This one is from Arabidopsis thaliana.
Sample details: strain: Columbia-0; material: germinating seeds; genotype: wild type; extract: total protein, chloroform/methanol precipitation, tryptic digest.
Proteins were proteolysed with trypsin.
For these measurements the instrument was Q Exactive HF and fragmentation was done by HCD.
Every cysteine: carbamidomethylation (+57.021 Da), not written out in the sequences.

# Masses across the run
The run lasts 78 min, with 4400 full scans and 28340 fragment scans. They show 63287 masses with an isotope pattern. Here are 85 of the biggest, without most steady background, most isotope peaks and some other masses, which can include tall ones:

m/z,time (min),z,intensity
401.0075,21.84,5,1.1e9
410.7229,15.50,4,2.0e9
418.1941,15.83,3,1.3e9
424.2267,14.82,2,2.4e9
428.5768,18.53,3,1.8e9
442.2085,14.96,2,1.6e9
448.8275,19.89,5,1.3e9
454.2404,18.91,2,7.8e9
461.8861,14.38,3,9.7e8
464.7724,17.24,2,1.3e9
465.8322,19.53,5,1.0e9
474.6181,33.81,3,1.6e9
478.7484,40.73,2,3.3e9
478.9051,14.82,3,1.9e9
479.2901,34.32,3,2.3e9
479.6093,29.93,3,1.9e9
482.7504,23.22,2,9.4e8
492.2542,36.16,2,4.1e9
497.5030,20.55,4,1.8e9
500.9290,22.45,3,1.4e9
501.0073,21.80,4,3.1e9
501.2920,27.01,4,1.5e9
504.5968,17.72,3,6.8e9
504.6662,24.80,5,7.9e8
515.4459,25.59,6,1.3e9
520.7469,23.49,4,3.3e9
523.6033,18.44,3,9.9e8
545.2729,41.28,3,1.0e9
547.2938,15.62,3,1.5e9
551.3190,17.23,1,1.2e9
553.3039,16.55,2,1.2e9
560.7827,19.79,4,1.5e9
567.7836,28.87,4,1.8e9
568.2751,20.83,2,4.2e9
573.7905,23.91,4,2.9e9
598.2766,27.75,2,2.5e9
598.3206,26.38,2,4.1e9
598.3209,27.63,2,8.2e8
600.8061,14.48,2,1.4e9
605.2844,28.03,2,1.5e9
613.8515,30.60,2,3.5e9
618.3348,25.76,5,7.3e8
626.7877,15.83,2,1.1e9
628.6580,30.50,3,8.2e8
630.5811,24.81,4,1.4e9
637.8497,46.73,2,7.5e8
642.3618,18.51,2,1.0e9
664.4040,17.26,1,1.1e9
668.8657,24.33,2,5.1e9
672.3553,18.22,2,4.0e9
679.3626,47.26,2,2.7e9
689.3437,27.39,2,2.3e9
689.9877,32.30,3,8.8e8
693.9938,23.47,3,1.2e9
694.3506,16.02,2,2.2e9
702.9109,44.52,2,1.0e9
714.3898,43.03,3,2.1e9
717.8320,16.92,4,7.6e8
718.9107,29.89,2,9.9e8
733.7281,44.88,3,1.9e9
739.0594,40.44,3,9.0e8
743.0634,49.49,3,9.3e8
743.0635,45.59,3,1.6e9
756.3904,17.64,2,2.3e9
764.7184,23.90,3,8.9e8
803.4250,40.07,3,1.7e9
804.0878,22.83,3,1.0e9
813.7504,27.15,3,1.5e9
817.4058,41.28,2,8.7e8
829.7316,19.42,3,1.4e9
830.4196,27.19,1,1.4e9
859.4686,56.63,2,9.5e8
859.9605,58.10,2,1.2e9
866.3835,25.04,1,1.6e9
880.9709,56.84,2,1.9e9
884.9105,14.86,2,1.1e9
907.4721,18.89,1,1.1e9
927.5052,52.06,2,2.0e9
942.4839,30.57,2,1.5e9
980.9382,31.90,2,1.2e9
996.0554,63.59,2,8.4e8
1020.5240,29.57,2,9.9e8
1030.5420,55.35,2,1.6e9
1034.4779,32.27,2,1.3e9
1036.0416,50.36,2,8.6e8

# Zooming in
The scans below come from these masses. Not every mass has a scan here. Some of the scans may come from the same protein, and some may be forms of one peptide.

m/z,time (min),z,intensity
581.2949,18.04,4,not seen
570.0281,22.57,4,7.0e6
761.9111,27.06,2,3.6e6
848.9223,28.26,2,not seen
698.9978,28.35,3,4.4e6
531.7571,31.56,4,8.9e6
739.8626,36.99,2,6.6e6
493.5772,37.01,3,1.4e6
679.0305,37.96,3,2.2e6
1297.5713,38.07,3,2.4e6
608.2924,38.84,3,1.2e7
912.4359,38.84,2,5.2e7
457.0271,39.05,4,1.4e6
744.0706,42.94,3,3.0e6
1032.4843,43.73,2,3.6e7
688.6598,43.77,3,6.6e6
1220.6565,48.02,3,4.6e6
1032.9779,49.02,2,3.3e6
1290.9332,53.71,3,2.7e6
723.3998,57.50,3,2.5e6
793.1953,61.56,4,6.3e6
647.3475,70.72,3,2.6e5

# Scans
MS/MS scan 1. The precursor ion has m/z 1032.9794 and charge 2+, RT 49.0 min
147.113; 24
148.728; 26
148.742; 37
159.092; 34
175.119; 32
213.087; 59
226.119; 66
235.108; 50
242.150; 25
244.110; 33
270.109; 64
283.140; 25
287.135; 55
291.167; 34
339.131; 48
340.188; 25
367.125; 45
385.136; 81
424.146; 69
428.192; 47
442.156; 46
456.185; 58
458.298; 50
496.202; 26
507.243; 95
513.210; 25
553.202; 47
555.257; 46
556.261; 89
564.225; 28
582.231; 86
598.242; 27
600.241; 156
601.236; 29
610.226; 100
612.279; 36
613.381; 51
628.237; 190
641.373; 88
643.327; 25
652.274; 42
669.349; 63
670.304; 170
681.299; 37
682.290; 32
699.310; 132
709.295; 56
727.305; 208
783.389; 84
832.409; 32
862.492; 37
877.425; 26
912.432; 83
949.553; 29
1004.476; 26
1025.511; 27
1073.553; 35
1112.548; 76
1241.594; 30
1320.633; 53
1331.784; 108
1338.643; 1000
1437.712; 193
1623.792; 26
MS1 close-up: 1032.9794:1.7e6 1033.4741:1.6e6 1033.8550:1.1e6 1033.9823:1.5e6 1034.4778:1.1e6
Candidate sequences:
#1 N(deam)GPDGWVPESIEIYSEGSK (high)
Source protein: Embryo-specific protein ATS3 (ATS3, Q9LYP6)
Annotation: y1 +K = 147.11, y3 +GS = 291.17, y5 +SE = 507.24, y6 +Y = 670.30, y7 +I = 783.39, y8 +E = 912.43, y9 +I = 1025.51, y10 +S = 1112.55, y11 +E = 1241.59, y12 +P = 1338.64, y13 +V = 1437.71, y14 +W = 1623.79, b3 +N(deam)GP = 270.11, b4 +D = 385.14, b5 +G = 442.16, b6 +W = 628.24, b7 +V = 727.31, y12-H2O = 1320.63, b4-H2O = 367.13, b5-H2O = 424.15, b6-H2O = 610.23, b7-H2O = 709.30, a6 = 600.24, a7 = 699.31, internal-PD = 213.09, internal-GW = 244.11, internal-PDGW = 456.19, internal-PDGWV = 555.26, internal-PESIE = 556.26, internal-PESIEI = 669.35, W immonium = 159.09

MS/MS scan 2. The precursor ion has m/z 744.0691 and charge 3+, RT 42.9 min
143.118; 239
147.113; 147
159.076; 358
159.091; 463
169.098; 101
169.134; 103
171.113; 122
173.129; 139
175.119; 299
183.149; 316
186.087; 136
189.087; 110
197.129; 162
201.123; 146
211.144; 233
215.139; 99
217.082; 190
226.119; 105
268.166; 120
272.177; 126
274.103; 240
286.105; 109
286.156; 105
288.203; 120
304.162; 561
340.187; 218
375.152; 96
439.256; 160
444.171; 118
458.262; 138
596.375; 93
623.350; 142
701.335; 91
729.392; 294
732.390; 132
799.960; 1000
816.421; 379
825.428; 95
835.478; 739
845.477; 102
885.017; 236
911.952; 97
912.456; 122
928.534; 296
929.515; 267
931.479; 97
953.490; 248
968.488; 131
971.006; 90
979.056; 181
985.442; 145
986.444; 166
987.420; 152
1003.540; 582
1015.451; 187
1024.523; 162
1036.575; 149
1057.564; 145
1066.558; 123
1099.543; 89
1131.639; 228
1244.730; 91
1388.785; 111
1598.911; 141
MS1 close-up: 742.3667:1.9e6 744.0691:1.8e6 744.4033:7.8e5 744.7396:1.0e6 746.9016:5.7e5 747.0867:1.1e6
Candidate sequences:
#1 SADTSVAPLGSLKGTLTIVDER (high)
Source protein: Citrate synthase 3, peroxisomal (CSY3, Q9SJH7)
Annotation: y1 +R = 175.12, y2 +E = 304.16, y6 = 732.39, y7 +L = 845.48, y9 +GT = 1003.54, y10 +K = 1131.64, y11 +L = 1244.73, y13 +GS = 1388.79, y15 +PL = 1598.91, y15++ = 799.96, y16++ +A = 835.48, y17++ +V = 885.02, y18++ +S = 928.53, y19++ +T = 979.06, y20++ +D = 1036.58, b2 +SA = 159.08, b3 +D = 274.10, b4 +T = 375.15, y2-H2O = 286.16, b5-H2O = 444.17, internal-VA-CO = 143.12, internal-AP = 169.10, internal-VA = 171.11, internal-SL-CO = 173.13, internal-PL-CO = 183.15, internal-TS = 189.09, internal-TL-H2O = 197.13, internal-SL = 201.12, internal-PL = 211.14, internal-TL = 215.14, internal-DT = 217.08, internal-VAP = 268.17, internal-PLGSLK = 596.38

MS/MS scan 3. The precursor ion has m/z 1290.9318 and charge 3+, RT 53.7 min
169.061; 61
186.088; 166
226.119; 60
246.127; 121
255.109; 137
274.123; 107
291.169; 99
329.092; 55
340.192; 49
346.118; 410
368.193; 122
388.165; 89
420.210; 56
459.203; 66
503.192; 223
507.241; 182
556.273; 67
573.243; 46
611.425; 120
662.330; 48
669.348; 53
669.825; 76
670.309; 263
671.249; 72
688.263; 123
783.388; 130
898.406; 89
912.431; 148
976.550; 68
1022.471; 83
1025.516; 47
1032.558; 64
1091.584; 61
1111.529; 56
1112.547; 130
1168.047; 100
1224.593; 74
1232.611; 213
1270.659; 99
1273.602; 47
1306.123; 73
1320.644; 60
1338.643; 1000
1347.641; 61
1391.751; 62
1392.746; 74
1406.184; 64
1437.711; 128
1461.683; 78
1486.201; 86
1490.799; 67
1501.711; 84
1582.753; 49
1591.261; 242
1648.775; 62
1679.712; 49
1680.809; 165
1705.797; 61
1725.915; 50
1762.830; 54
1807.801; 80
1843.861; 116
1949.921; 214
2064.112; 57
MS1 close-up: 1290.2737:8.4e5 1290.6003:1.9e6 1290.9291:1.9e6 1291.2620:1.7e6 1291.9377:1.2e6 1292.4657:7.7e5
Candidate sequences:
#1 GQCLNDPICSLYINRN(deam)GPDGWVPESIEIYSEGSK picked at isotope +2 (medium)
#2 GQCLNDPICSLYIN(deam)RNGPDGWVPESIEIYSEGSK picked at isotope +2 (very low)
Source protein: Embryo-specific protein ATS3 (ATS3, Q9LYP6)
Annotation for the first candidate: y3 +GSK = 291.17, y4 +E = 420.21, y5 +S = 507.24, y6 +Y = 670.31, y7 +I = 783.39, y8 +E = 912.43, y9 +I = 1025.52, y10 +S = 1112.55, y12 +PE = 1338.64, y12++ = 669.83, y13 +V = 1437.71, y15 +GW = 1680.81, y18 +GPD = 1949.92, y21++ +NRN(deam) = 1168.05, y22++ +I = 1224.59, y23++ +Y = 1306.12, y25++ +SL = 1406.18, y26++ +C = 1486.20, y28++ +PI = 1591.26, y30++ +ND = 1705.80, b2 +GQ = 186.09, b3 +C = 346.12, b4 +L = 459.20, b5 +N = 573.24, b8 +DPI = 898.41, y12-H2O = 1320.64, y28-NH3++ = 1582.75, b2-NH3 = 169.06, b3-NH3 = 329.09, b6-NH3 = 671.25, internal-CL-CO = 246.13, internal-CL = 274.12, internal-CLN = 388.17, internal-CLND = 503.19, internal-PESIEI = 669.35

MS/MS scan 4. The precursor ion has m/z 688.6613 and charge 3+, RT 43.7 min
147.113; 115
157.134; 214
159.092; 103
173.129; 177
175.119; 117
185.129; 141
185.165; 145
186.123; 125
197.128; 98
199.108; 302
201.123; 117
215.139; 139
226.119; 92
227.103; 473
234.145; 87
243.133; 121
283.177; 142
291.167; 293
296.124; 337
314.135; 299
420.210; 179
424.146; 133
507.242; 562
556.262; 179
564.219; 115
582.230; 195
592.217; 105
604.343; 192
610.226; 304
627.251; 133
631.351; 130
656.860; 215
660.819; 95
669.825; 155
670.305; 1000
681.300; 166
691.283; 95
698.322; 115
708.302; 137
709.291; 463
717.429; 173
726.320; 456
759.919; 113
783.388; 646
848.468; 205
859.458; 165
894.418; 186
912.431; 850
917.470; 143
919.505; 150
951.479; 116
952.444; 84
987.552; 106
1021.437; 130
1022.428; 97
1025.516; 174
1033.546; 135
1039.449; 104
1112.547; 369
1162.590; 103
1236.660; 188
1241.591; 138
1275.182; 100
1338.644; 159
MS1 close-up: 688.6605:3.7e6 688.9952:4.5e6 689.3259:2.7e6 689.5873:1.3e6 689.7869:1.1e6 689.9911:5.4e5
Against scan 1, the neutral mass is about 0.98 Da lighter. Shared peaks include that scan's y5, y6, y7, y8, y9, y10, y11 and y12. Shifted by that mass: scan 1's b6 to 627.25, b7 to 726.32.
Candidate sequences:
#1 NGPDGWVPESIEIYSEGSK (high)
Source protein: Embryo-specific protein ATS3 (ATS3, Q9LYP6)
Annotation: y1 +K = 147.11, y2 +S = 234.15, y3 +G = 291.17, y4 +E = 420.21, y5 +S = 507.24, y6 +Y = 670.31, y7 +I = 783.39, y8 +E = 912.43, y9 +I = 1025.52, y10 +S = 1112.55, y11 +E = 1241.59, y12 +P = 1338.64, y12++ = 669.83, b6 = 627.25, b7 +V = 726.32, b10 +PES = 1039.45, y8-H2O = 894.42, y12-H2O++ = 660.82, b5-NH3 = 424.15, b6-NH3 = 610.23, b7-NH3 = 709.29, b10-H2O = 1021.44, b10-NH3 = 1022.43, a7 = 698.32, internal-SI-CO = 173.13, internal-VP = 197.13, internal-PE-CO = 199.11, internal-SI = 201.12, internal-IE-CO = 215.14, internal-PE = 227.10, internal-IE = 243.13, internal-PES-H2O = 296.12, internal-PES = 314.14, internal-PESIE = 556.26, W immonium = 159.09

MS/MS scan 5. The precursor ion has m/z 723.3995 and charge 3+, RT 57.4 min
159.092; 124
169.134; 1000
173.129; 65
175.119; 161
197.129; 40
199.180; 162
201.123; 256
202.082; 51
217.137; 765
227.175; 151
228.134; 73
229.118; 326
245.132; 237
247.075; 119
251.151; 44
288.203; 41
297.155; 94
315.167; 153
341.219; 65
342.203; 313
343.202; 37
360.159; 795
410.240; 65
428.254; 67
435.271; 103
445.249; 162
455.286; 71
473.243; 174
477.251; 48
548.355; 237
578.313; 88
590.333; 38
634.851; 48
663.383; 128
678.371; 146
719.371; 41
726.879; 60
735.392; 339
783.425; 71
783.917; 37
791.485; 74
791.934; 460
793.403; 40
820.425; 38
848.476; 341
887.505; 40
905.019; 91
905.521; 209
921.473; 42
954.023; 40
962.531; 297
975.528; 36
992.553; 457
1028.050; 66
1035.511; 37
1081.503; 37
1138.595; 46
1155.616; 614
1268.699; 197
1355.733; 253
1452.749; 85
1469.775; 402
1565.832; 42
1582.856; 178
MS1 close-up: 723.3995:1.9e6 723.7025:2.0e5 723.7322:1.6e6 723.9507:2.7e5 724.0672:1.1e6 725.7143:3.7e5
Candidate sequences:
#1 LMDIIINSLYSNKDIFLR (high)
Source protein: Endoplasmin homolog (HSP90-7, Q9STX5)
Annotation: y1 +R = 175.12, y2 +L = 288.20, y3 +F = 435.27, y4 +I = 548.36, y5 +D = 663.38, y6 +K = 791.49, y7 +N = 905.52, y8 +S = 992.55, y9 +Y = 1155.62, y9++ = 578.31, y10 +L = 1268.70, y10++ = 634.85, y11 +S = 1355.73, y11++ = 678.37, y12 +N = 1469.78, y12++ = 735.39, y13 +I = 1582.86, y13++ = 791.93, y14++ +I = 848.48, y15++ +I = 905.02, y16++ +D = 962.53, y17++ +M = 1028.05, b2 +LM = 245.13, b3 +D = 360.16, b4 +I = 473.24, y7-H2O = 887.51, y8-NH3 = 975.53, y9-NH3 = 1138.60, y12-NH3 = 1452.75, y12-NH3++ = 726.88, y13-NH3 = 1565.83, y13-NH3++ = 783.43, y16-NH3++ = 954.02, a2 = 217.14, a4 = 445.25, internal-SL-CO = 173.13, internal-II-CO = 199.18, internal-SL = 201.12, internal-NS = 202.08, internal-II = 227.18, internal-IN = 228.13, internal-DI = 229.12, internal-MD = 247.08, internal-INS-H2O = 297.16, internal-INS = 315.17, internal-IIN = 341.22, internal-DII = 342.20, internal-DIII = 455.29

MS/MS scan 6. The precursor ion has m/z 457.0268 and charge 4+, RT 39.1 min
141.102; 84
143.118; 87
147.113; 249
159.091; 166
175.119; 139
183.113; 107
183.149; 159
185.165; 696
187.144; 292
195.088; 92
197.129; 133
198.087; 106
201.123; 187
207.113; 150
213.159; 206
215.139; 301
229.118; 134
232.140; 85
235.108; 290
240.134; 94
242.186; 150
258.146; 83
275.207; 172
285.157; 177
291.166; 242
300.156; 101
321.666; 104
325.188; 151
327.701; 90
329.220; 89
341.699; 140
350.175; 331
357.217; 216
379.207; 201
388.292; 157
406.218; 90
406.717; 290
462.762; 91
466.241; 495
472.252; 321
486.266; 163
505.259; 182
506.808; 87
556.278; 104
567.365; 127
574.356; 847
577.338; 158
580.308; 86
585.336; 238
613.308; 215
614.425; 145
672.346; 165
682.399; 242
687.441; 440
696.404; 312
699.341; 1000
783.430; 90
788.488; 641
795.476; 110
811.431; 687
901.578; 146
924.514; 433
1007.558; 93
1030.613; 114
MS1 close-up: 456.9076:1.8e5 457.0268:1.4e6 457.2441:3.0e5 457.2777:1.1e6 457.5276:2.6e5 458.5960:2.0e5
Candidate sequences:
#1 IDTRVPIEITIGELKK (high)
Source protein: Probable aldo-keto reductase 5 (At1g60730, Q9ASZ9)
Annotation: y1 +K = 147.11, y2 +K = 275.21, y3 +L = 388.29, y5 +GE = 574.36, y6 +I = 687.44, y7 +T = 788.49, y8 +I = 901.58, y9 +E = 1030.61, b2 +ID = 229.12, b4 +TR = 486.27, b5 +V = 585.34, b6++ +P = 341.70, b7 +I = 795.48, b8 +E = 924.51, b8++ = 462.76, y9-H2O++ = 506.81, a2 = 201.12, internal-IGE = 300.16, internal-DTRV = 472.25

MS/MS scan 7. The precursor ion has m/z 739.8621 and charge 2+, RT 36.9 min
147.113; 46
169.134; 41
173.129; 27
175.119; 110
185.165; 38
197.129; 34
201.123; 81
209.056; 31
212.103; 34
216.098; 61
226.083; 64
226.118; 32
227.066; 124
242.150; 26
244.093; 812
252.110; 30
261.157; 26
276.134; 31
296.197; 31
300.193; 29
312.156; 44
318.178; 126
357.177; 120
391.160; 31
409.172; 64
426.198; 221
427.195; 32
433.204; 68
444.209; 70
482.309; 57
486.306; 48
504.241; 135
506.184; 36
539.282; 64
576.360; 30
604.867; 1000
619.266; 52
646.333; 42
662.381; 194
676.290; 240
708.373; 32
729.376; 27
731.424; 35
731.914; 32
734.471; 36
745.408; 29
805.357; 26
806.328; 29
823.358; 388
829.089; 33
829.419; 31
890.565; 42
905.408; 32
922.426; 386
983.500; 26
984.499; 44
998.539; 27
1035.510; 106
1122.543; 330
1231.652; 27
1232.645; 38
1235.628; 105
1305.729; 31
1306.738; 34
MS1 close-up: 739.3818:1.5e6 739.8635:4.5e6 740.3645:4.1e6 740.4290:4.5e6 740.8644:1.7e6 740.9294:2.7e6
Candidate sequences:
#1 DQISIVFGDADGNK (high)
Source protein: Embryo-specific protein ATS3 (ATS3, Q9LYP6)
Annotation: y1 +K = 147.11, y2 +N = 261.16, y3 +G = 318.18, y4 +D = 433.20, y5 +A = 504.24, y6 +D = 619.27, y7 +G = 676.29, y8 +F = 823.36, y9 +V = 922.43, y10 +I = 1035.51, y11 +S = 1122.54, y12 +I = 1235.63, b2 +DQ = 244.09, b3 +I = 357.18, b4 +S = 444.21, y8-NH3 = 806.33, y9-NH3 = 905.41, b2-H2O = 226.08, b2-NH3 = 227.07, b4-H2O = 426.20, b5-H2O = 539.28, a2 = 216.10, internal-IS-CO = 173.13, internal-IS = 201.12, internal-QI = 242.15, internal-SIV = 300.19, internal-FGDA = 391.16

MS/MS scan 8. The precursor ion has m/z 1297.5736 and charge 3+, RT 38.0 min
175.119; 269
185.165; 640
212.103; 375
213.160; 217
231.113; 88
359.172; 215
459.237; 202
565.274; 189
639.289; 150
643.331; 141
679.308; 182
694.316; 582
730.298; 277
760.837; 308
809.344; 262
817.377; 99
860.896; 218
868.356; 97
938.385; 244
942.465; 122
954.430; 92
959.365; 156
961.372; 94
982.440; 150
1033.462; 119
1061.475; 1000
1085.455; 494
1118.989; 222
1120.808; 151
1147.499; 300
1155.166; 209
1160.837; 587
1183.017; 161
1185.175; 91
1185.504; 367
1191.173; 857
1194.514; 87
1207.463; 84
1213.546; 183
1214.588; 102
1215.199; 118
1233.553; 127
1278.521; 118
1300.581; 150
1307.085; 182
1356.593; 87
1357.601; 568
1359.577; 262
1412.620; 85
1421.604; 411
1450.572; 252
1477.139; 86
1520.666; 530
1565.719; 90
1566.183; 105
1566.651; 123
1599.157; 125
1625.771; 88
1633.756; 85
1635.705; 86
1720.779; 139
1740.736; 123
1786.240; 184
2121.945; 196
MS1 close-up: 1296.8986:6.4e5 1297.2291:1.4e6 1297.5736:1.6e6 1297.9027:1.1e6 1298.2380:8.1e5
Candidate sequences:
#1 VIPNFM(ox)CQGGDFTKGN(deam)GTGGESIYGAKFEDENFER picked at isotope +2 (low)
#2 VIPN(deam)FM(ox)CQGGDFTKGNGTGGESIYGAKFEDENFER picked at isotope +2 (very low)
Source protein: Peptidyl-prolyl cis-trans isomerase CYP19-2 (CYP19-2, Q9SKQ0), if the peptide is right
Annotation for the first candidate: y1 +R = 175.12, y4 +NFE = 565.27, y5 +E = 694.32, y6 +D = 809.34, y7 +E = 938.39, y8 +F = 1085.46, y9 +K = 1213.55, b2 +VI = 213.16, a2 = 185.17, internal-PNF = 359.17

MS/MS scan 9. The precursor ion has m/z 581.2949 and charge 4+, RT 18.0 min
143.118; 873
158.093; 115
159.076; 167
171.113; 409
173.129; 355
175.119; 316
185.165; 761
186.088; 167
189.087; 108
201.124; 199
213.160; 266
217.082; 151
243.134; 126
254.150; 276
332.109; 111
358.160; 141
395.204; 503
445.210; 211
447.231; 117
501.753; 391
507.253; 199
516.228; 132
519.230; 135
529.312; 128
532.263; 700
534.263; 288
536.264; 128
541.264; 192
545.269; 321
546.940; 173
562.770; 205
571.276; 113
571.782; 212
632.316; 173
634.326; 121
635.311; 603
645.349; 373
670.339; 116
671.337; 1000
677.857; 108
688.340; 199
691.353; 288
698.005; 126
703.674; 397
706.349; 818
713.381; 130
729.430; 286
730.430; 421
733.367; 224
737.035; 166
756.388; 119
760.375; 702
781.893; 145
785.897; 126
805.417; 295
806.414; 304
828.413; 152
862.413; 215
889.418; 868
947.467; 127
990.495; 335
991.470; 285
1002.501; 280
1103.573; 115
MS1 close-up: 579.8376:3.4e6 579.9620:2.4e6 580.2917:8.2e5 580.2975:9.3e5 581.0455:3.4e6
Candidate sequences:
#1 IVTDDSKESDKLGQVATSNASR picked at isotope +1 (fairly high)
Source protein: Citrate synthase 3, peroxisomal (CSY3, Q9SJH7)
Annotation: y1 +R = 175.12, y4 +NAS = 447.23, y5 +S = 534.26, y6 +T = 635.31, y7 +A = 706.35, y8 +V = 805.42, y10 +GQ = 990.50, y11 +L = 1103.57, y15++ = 781.89, y20+++ = 703.67, b2 +IV = 213.16, y1-NH3 = 158.09, y7-H2O = 688.34, a2 = 185.17, internal-TDD = 332.11, y8 isotope = 806.41

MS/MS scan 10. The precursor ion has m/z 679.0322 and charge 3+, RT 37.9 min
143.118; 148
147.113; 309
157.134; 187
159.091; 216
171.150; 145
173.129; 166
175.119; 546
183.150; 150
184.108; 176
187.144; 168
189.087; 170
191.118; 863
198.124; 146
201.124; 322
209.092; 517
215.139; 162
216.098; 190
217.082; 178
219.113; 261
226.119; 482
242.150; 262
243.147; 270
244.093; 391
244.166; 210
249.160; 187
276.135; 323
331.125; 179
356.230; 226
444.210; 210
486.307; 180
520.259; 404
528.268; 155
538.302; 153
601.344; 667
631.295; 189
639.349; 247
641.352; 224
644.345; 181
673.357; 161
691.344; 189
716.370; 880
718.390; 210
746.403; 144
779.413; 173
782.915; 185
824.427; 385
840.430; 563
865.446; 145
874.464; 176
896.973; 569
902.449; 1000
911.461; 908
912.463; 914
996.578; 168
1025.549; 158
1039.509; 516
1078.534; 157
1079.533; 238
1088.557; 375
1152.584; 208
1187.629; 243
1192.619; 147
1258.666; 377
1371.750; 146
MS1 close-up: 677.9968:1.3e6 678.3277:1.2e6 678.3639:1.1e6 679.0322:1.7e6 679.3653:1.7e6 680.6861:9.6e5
Candidate sequences:
#1 NKLDEGLLLHWN(deam)GIQQR (high)
Source protein: Monocopper oxidase-like protein SKU5 (SKU5, Q9SU40)
Annotation: y1 +R = 175.12, y5 = 601.34, y6 +N(deam) = 716.37, y7 +W = 902.45, y8 +H = 1039.51, y8++ = 520.26, y9 +L = 1152.58, y12++ +GLL = 718.39, y13++ +E = 782.92, y14++ +D = 840.43, y15++ +L = 896.97, b2 +NK = 243.15, b3 +L = 356.23, b9 = 996.58, b2-NH3 = 226.12, parent-NH3+++ = 673.36, W immonium = 159.09

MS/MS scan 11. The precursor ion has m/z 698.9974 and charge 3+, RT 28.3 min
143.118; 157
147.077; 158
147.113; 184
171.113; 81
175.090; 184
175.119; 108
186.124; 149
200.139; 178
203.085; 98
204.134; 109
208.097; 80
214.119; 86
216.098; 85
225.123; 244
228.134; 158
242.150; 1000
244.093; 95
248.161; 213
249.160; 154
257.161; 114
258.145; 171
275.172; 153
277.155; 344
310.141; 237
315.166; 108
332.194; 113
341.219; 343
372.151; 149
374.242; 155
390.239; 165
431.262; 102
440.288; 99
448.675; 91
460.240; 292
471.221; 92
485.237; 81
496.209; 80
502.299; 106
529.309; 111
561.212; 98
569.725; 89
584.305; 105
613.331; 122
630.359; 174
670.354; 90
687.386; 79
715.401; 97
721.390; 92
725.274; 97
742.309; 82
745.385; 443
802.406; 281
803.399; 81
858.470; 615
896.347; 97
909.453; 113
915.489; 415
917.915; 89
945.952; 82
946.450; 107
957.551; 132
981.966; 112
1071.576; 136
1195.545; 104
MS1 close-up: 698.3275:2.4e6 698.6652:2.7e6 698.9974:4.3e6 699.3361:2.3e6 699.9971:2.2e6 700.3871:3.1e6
Candidate sequences:
#1 MAGYLSHWKESLDDPDTK picked at isotope +2 (low)
Source protein: Citrate synthase 3, peroxisomal (CSY3, Q9SJH7), if the peptide is right
Annotation: y1 +K = 147.11, y2 +T = 248.16, y4 +PD = 460.24, y16++ = 945.95, b2 +MA = 203.09, a2 = 175.09, y16++ isotope = 946.45

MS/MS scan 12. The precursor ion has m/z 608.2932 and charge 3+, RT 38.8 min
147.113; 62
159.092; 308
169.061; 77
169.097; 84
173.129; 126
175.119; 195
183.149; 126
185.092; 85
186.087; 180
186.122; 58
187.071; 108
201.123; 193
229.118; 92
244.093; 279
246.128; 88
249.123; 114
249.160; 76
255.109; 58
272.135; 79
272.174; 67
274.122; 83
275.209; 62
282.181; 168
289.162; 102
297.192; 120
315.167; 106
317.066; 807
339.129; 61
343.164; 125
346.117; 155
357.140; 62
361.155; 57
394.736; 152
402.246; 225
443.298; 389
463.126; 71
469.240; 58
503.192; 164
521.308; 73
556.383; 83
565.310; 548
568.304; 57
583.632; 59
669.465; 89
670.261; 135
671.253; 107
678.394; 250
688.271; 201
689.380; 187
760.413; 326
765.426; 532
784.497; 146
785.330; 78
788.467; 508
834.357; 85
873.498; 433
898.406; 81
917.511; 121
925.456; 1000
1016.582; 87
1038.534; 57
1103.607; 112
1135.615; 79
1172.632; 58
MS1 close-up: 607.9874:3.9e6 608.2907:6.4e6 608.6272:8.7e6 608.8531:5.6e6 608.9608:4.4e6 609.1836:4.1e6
Candidate sequences:
#1 GQCLNDPICSLYINR (high)
Source protein: Embryo-specific protein ATS3 (ATS3, Q9LYP6)
Annotation: y1 +R = 175.12, y2 +N = 289.16, y3 +I = 402.25, y4 +Y = 565.31, y5 +L = 678.39, y6 +S = 765.43, y7 +C = 925.46, y8 +I = 1038.53, y9++ +P = 568.30, b2 +GQ = 186.09, b3 +C = 346.12, b6 +LND = 688.27, b7 +P = 785.33, b8 +I = 898.41, y2-NH3 = 272.14, b2-NH3 = 169.06, b6-H2O = 670.26, internal-LND = 343.16, internal-ICS = 361.16, internal-CLND = 503.19

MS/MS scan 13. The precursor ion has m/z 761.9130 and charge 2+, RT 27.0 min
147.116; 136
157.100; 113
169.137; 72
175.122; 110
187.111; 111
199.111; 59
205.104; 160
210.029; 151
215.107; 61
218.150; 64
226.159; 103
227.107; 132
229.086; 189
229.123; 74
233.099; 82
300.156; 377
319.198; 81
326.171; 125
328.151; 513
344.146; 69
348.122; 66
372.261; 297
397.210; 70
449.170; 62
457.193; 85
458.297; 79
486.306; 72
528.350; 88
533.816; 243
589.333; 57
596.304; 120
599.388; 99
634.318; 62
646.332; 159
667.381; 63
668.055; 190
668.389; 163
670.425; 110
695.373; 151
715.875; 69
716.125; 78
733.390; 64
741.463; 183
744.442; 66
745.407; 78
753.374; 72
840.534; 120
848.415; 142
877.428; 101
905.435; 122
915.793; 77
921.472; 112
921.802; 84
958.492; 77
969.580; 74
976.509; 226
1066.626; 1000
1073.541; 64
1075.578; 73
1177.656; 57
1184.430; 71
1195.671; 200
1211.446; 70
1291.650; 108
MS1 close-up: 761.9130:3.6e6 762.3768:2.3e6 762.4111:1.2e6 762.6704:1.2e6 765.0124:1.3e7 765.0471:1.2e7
Candidate sequences:
#1 (ac)-ADVEPEVAAAGVPKK (high)
Source protein: Small ribosomal subunit protein uS19u (RPS15A, Q08112) (or a close relative)
Annotation: y3 +PKK = 372.26, y5 +GV = 528.35, y6 +A = 599.39, y7 +A = 670.43, y8 +A = 741.46, y9 +V = 840.53, y10 +E = 969.58, y11 +P = 1066.63, y11++ = 533.82, y12 +E = 1195.67, b3 +(ac)-ADV = 328.15, b4 +E = 457.19, y12-H2O = 1177.66, y12-H2O++ = 589.33, a3 = 300.16, internal-VEP = 326.17, internal-DVE = 344.15, internal-PEVA = 397.21
Likely co-fragmented peptide: TMDTVKDVWETAK/2 at m/z 762.38, with y2 = 218.15, y3 = 319.20, b3 = 348.12, b4 = 449.17, y5 = 634.32, y6 = 733.39, y7 = 848.42, y8 = 976.51, y9 = 1075.58, y11 = 1291.65

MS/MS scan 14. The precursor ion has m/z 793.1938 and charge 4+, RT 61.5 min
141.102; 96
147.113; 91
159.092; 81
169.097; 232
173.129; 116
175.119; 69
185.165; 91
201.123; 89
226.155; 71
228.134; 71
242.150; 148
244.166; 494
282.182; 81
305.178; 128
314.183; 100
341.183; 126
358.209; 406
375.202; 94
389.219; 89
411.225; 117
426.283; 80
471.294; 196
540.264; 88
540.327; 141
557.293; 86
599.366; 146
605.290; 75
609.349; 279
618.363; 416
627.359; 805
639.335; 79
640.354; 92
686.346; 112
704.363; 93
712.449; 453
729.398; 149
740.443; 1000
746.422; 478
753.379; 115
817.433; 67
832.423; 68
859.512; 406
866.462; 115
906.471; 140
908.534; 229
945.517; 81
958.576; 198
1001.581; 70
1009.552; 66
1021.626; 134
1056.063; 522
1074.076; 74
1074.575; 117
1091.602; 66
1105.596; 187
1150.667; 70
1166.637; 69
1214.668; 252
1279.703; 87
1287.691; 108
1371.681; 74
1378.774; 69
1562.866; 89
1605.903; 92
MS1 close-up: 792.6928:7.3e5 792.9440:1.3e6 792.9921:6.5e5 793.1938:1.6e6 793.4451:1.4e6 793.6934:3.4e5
Candidate sequences:
#1 RIGVNSIPAIEEVNIFKDDVVIQ(deam)FINPK picked at isotope +1 (fairly high)
Source protein: Basic transcription factor 3 (BTF3, Q9SMW7)
Annotation: y1 +K = 147.11, y2 +P = 244.17, y3 +N = 358.21, y4 +I = 471.29, y5 +F = 618.36, y16++ = 945.52, y18++ +EE = 1074.58, y20++ +AI = 1166.64, b4 = 426.28, b5 +N = 540.33, b6 +S = 627.36, b6++ = 314.18, b7 +I = 740.44, b9 +PA = 908.53, b10 +I = 1021.63, b11 +E = 1150.67, b12 +E = 1279.70, b12++ = 640.35, b13 +V = 1378.77, b15 +NI = 1605.90, b19++ = 1056.06, b20++ +V = 1105.60, y2-H2O = 226.16, y3-NH3 = 341.18, b6-H2O = 609.35, b6-H2O++ = 305.18, a6 = 599.37, a7 = 712.45, internal-PA-CO = 141.10, internal-PA = 169.10, internal-SI-CO = 173.13, internal-SI = 201.12, internal-NI = 228.13, internal-IPA = 282.18, internal-NIF = 375.20, internal-PAIE = 411.23, internal-PAIEE = 540.26, internal-PAIEEV = 639.34

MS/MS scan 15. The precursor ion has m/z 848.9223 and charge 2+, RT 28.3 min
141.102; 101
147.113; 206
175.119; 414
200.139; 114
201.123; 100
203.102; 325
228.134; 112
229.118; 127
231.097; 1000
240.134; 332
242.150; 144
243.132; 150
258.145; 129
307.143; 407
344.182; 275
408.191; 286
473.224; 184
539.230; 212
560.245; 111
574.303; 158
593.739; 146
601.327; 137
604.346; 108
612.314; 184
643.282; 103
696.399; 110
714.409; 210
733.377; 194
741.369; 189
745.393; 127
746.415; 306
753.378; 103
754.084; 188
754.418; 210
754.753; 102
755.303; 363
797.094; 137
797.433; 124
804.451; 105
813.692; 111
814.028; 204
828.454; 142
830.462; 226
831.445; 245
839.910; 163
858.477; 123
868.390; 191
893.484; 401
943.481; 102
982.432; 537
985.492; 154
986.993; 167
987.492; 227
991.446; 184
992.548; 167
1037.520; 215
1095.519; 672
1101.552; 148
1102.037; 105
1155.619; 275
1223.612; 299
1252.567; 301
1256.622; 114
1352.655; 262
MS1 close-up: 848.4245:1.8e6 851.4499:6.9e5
Candidate sequences:
#1 TEIEKLNLSEMTCK picked at isotope +1 (high)
Source protein: Proteasome subunit alpha type-3 (PAG1, O23715)
Annotation: y1 +K = 147.11, y2 +C = 307.14, y3 +T = 408.19, y4 +M = 539.23, y6 +SE = 755.30, y7 +L = 868.39, y8 +N = 982.43, y9 +L = 1095.52, y10 +K = 1223.61, y10++ = 612.31, y11 +E = 1352.66, y12++ +I = 733.38, b2 +TE = 231.10, b3 +I = 344.18, b4 +E = 473.22, b6 +KL = 714.41, b6-H2O = 696.40, a2 = 203.10, parent-NH3++ = 839.91, internal-LN-CO = 200.14, internal-LS = 201.12, internal-LN = 228.13, internal-EK-H2O = 240.13, internal-EI = 243.13, internal-EK = 258.15

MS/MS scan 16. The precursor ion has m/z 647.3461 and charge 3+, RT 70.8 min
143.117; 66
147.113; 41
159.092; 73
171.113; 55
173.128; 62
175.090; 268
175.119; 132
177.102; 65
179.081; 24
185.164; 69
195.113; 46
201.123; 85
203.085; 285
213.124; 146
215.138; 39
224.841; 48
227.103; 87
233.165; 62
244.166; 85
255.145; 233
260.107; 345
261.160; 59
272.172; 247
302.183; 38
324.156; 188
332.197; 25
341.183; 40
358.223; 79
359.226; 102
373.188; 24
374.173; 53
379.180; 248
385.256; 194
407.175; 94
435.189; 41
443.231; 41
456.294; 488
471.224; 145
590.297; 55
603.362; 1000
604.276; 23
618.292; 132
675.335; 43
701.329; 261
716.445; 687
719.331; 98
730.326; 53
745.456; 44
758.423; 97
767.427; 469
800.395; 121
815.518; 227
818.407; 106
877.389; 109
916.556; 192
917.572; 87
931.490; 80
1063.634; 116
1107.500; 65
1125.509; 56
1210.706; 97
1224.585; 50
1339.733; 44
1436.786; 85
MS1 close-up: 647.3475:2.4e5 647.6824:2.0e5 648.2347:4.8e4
Candidate sequences:
#1 AMGFPPEFFTVLFAIPR (high)
Source protein: Citrate synthase 3, peroxisomal (CSY3, Q9SJH7)
Annotation: y1 +R = 175.12, y2 +P = 272.17, y3 +I = 385.26, y4 +A = 456.29, y5 +F = 603.36, y5++ = 302.18, y6 +L = 716.45, y7 +V = 815.52, y8 +T = 916.56, y9 +F = 1063.63, y10 +F = 1210.71, y11 +E = 1339.73, y12 +P = 1436.79, y13++ +P = 767.43, b2 +AM = 203.09, b3 +G = 260.11, b4 +F = 407.18, b7 +PPE = 730.33, b8 +F = 877.39, b10 +FT = 1125.51, b11 +V = 1224.59, y2-NH3 = 255.15, y13-H2O++ = 758.42, b10-H2O = 1107.50, a2 = 175.09, a4 = 379.18, internal-TV-CO = 173.13, internal-PP = 195.11, internal-TV = 201.12, internal-PE = 227.10, internal-LF-CO = 233.17, internal-LF = 261.16, internal-PPE = 324.16, internal-LFA = 332.20, internal-PEF = 374.17, internal-FPPE = 471.22, internal-PPEFF = 618.29

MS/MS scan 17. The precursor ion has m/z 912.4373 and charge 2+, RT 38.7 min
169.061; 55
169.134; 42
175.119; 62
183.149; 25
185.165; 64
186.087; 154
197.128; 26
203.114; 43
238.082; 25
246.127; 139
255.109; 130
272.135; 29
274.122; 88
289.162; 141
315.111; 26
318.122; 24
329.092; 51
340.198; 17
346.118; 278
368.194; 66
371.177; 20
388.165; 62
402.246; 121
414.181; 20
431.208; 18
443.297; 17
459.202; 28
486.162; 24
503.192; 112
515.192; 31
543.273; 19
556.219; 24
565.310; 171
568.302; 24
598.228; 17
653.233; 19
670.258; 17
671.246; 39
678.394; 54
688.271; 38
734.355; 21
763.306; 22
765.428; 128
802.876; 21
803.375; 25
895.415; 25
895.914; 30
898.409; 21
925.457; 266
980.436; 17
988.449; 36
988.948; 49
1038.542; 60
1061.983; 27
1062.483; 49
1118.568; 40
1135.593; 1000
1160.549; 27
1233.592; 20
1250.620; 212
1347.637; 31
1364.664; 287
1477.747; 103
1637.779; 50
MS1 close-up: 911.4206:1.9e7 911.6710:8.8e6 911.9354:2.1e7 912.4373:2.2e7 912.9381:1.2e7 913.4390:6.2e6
Candidate sequences:
#1 GQCLNDPICSLYINR picked at isotope +1 (high)
Source protein: Embryo-specific protein ATS3 (ATS3, Q9LYP6)
Annotation: y1 +R = 175.12, y2 +N = 289.16, y3 +I = 402.25, y4 +Y = 565.31, y5 +L = 678.39, y6 +S = 765.43, y7 +C = 925.46, y8 +I = 1038.54, y9 +P = 1135.59, y9++ = 568.30, y10 +D = 1250.62, y11 +N = 1364.66, y12 +L = 1477.75, y13 +C = 1637.78, b2 +GQ = 186.09, b3 +C = 346.12, b4 +L = 459.20, b6 +ND = 688.27, b8 +PI = 898.41, y2-NH3 = 272.14, y9-NH3 = 1118.57, y10-NH3 = 1233.59, y11-NH3 = 1347.64, b2-NH3 = 169.06, b3-NH3 = 329.09, b5-NH3 = 556.22, b6-H2O = 670.26, b6-NH3 = 671.25, a3 = 318.12, a4 = 431.21, internal-CL-CO = 246.13, internal-CL = 274.12, internal-PIC = 371.18, internal-CLN = 388.17, internal-CLND = 503.19, internal-PICSLY = 734.36

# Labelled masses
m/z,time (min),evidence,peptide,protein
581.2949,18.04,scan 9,IVTDDSKESDKLGQVATSNASR picked at isotope +1,CSY3
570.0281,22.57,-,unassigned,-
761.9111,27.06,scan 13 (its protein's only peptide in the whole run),(ac)-ADVEPEVAAAGVPKK,RPS15A (or a close relative) (rests on one peptide)
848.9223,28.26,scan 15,TEIEKLNLSEMTCK picked at isotope +1,PAG1
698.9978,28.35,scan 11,MAGYLSHWKESLDDPDTK picked at isotope +2 (only a guess),"CSY3, if the peptide is right"
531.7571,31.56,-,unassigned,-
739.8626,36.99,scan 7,DQISIVFGDADGNK,ATS3
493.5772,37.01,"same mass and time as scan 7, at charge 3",DQISIVFGDADGNK,ATS3
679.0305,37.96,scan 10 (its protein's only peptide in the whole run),NKLDEGLLLHWN(deam)GIQQR,SKU5 (rests on one peptide)
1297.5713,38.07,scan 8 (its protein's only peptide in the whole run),VIPNFM(ox)CQGGDFTKGN(deam)GTGGESIYGAKFEDENFER picked at isotope +2 (only a guess),"CYP19-2, if the peptide is right (rests on one peptide)"
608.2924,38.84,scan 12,GQCLNDPICSLYINR,ATS3
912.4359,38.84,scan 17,GQCLNDPICSLYINR picked at isotope +1,ATS3
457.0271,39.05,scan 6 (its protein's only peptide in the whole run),IDTRVPIEITIGELKK,At1g60730 (rests on one peptide)
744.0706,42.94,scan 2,SADTSVAPLGSLKGTLTIVDER,CSY3
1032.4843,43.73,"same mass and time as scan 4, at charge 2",NGPDGWVPESIEIYSEGSK,ATS3
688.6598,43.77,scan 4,NGPDGWVPESIEIYSEGSK,ATS3
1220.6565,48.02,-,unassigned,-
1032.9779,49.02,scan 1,N(deam)GPDGWVPESIEIYSEGSK,ATS3
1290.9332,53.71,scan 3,GQCLNDPICSLYINRN(deam)GPDGWVPESIEIYSEGSK picked at isotope +2 (uncertain),ATS3
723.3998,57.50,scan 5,LMDIIINSLYSNKDIFLR,HSP90-7
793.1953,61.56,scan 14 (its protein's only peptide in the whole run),RIGVNSIPAIEEVNIFKDDVVIQ(deam)FINPK picked at isotope +1,BTF3 (rests on one peptide)
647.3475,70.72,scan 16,AMGFPPEFFTVLFAIPR,CSY3

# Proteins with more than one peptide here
- Scans 1, 3, 4, 7, 12 and 17: 4 peptides of Embryo-specific protein ATS3 (ATS3, Q9LYP6). These scans cover residues 52-65 and 93-126 of its 213 residues.
- Scans 2, 9 and 16: 3 peptides of Citrate synthase 3, peroxisomal (CSY3, Q9SJH7). These scans cover residues 34-55, 423-439 and 480-501 of its 509 residues. Scan 11 may belong here too.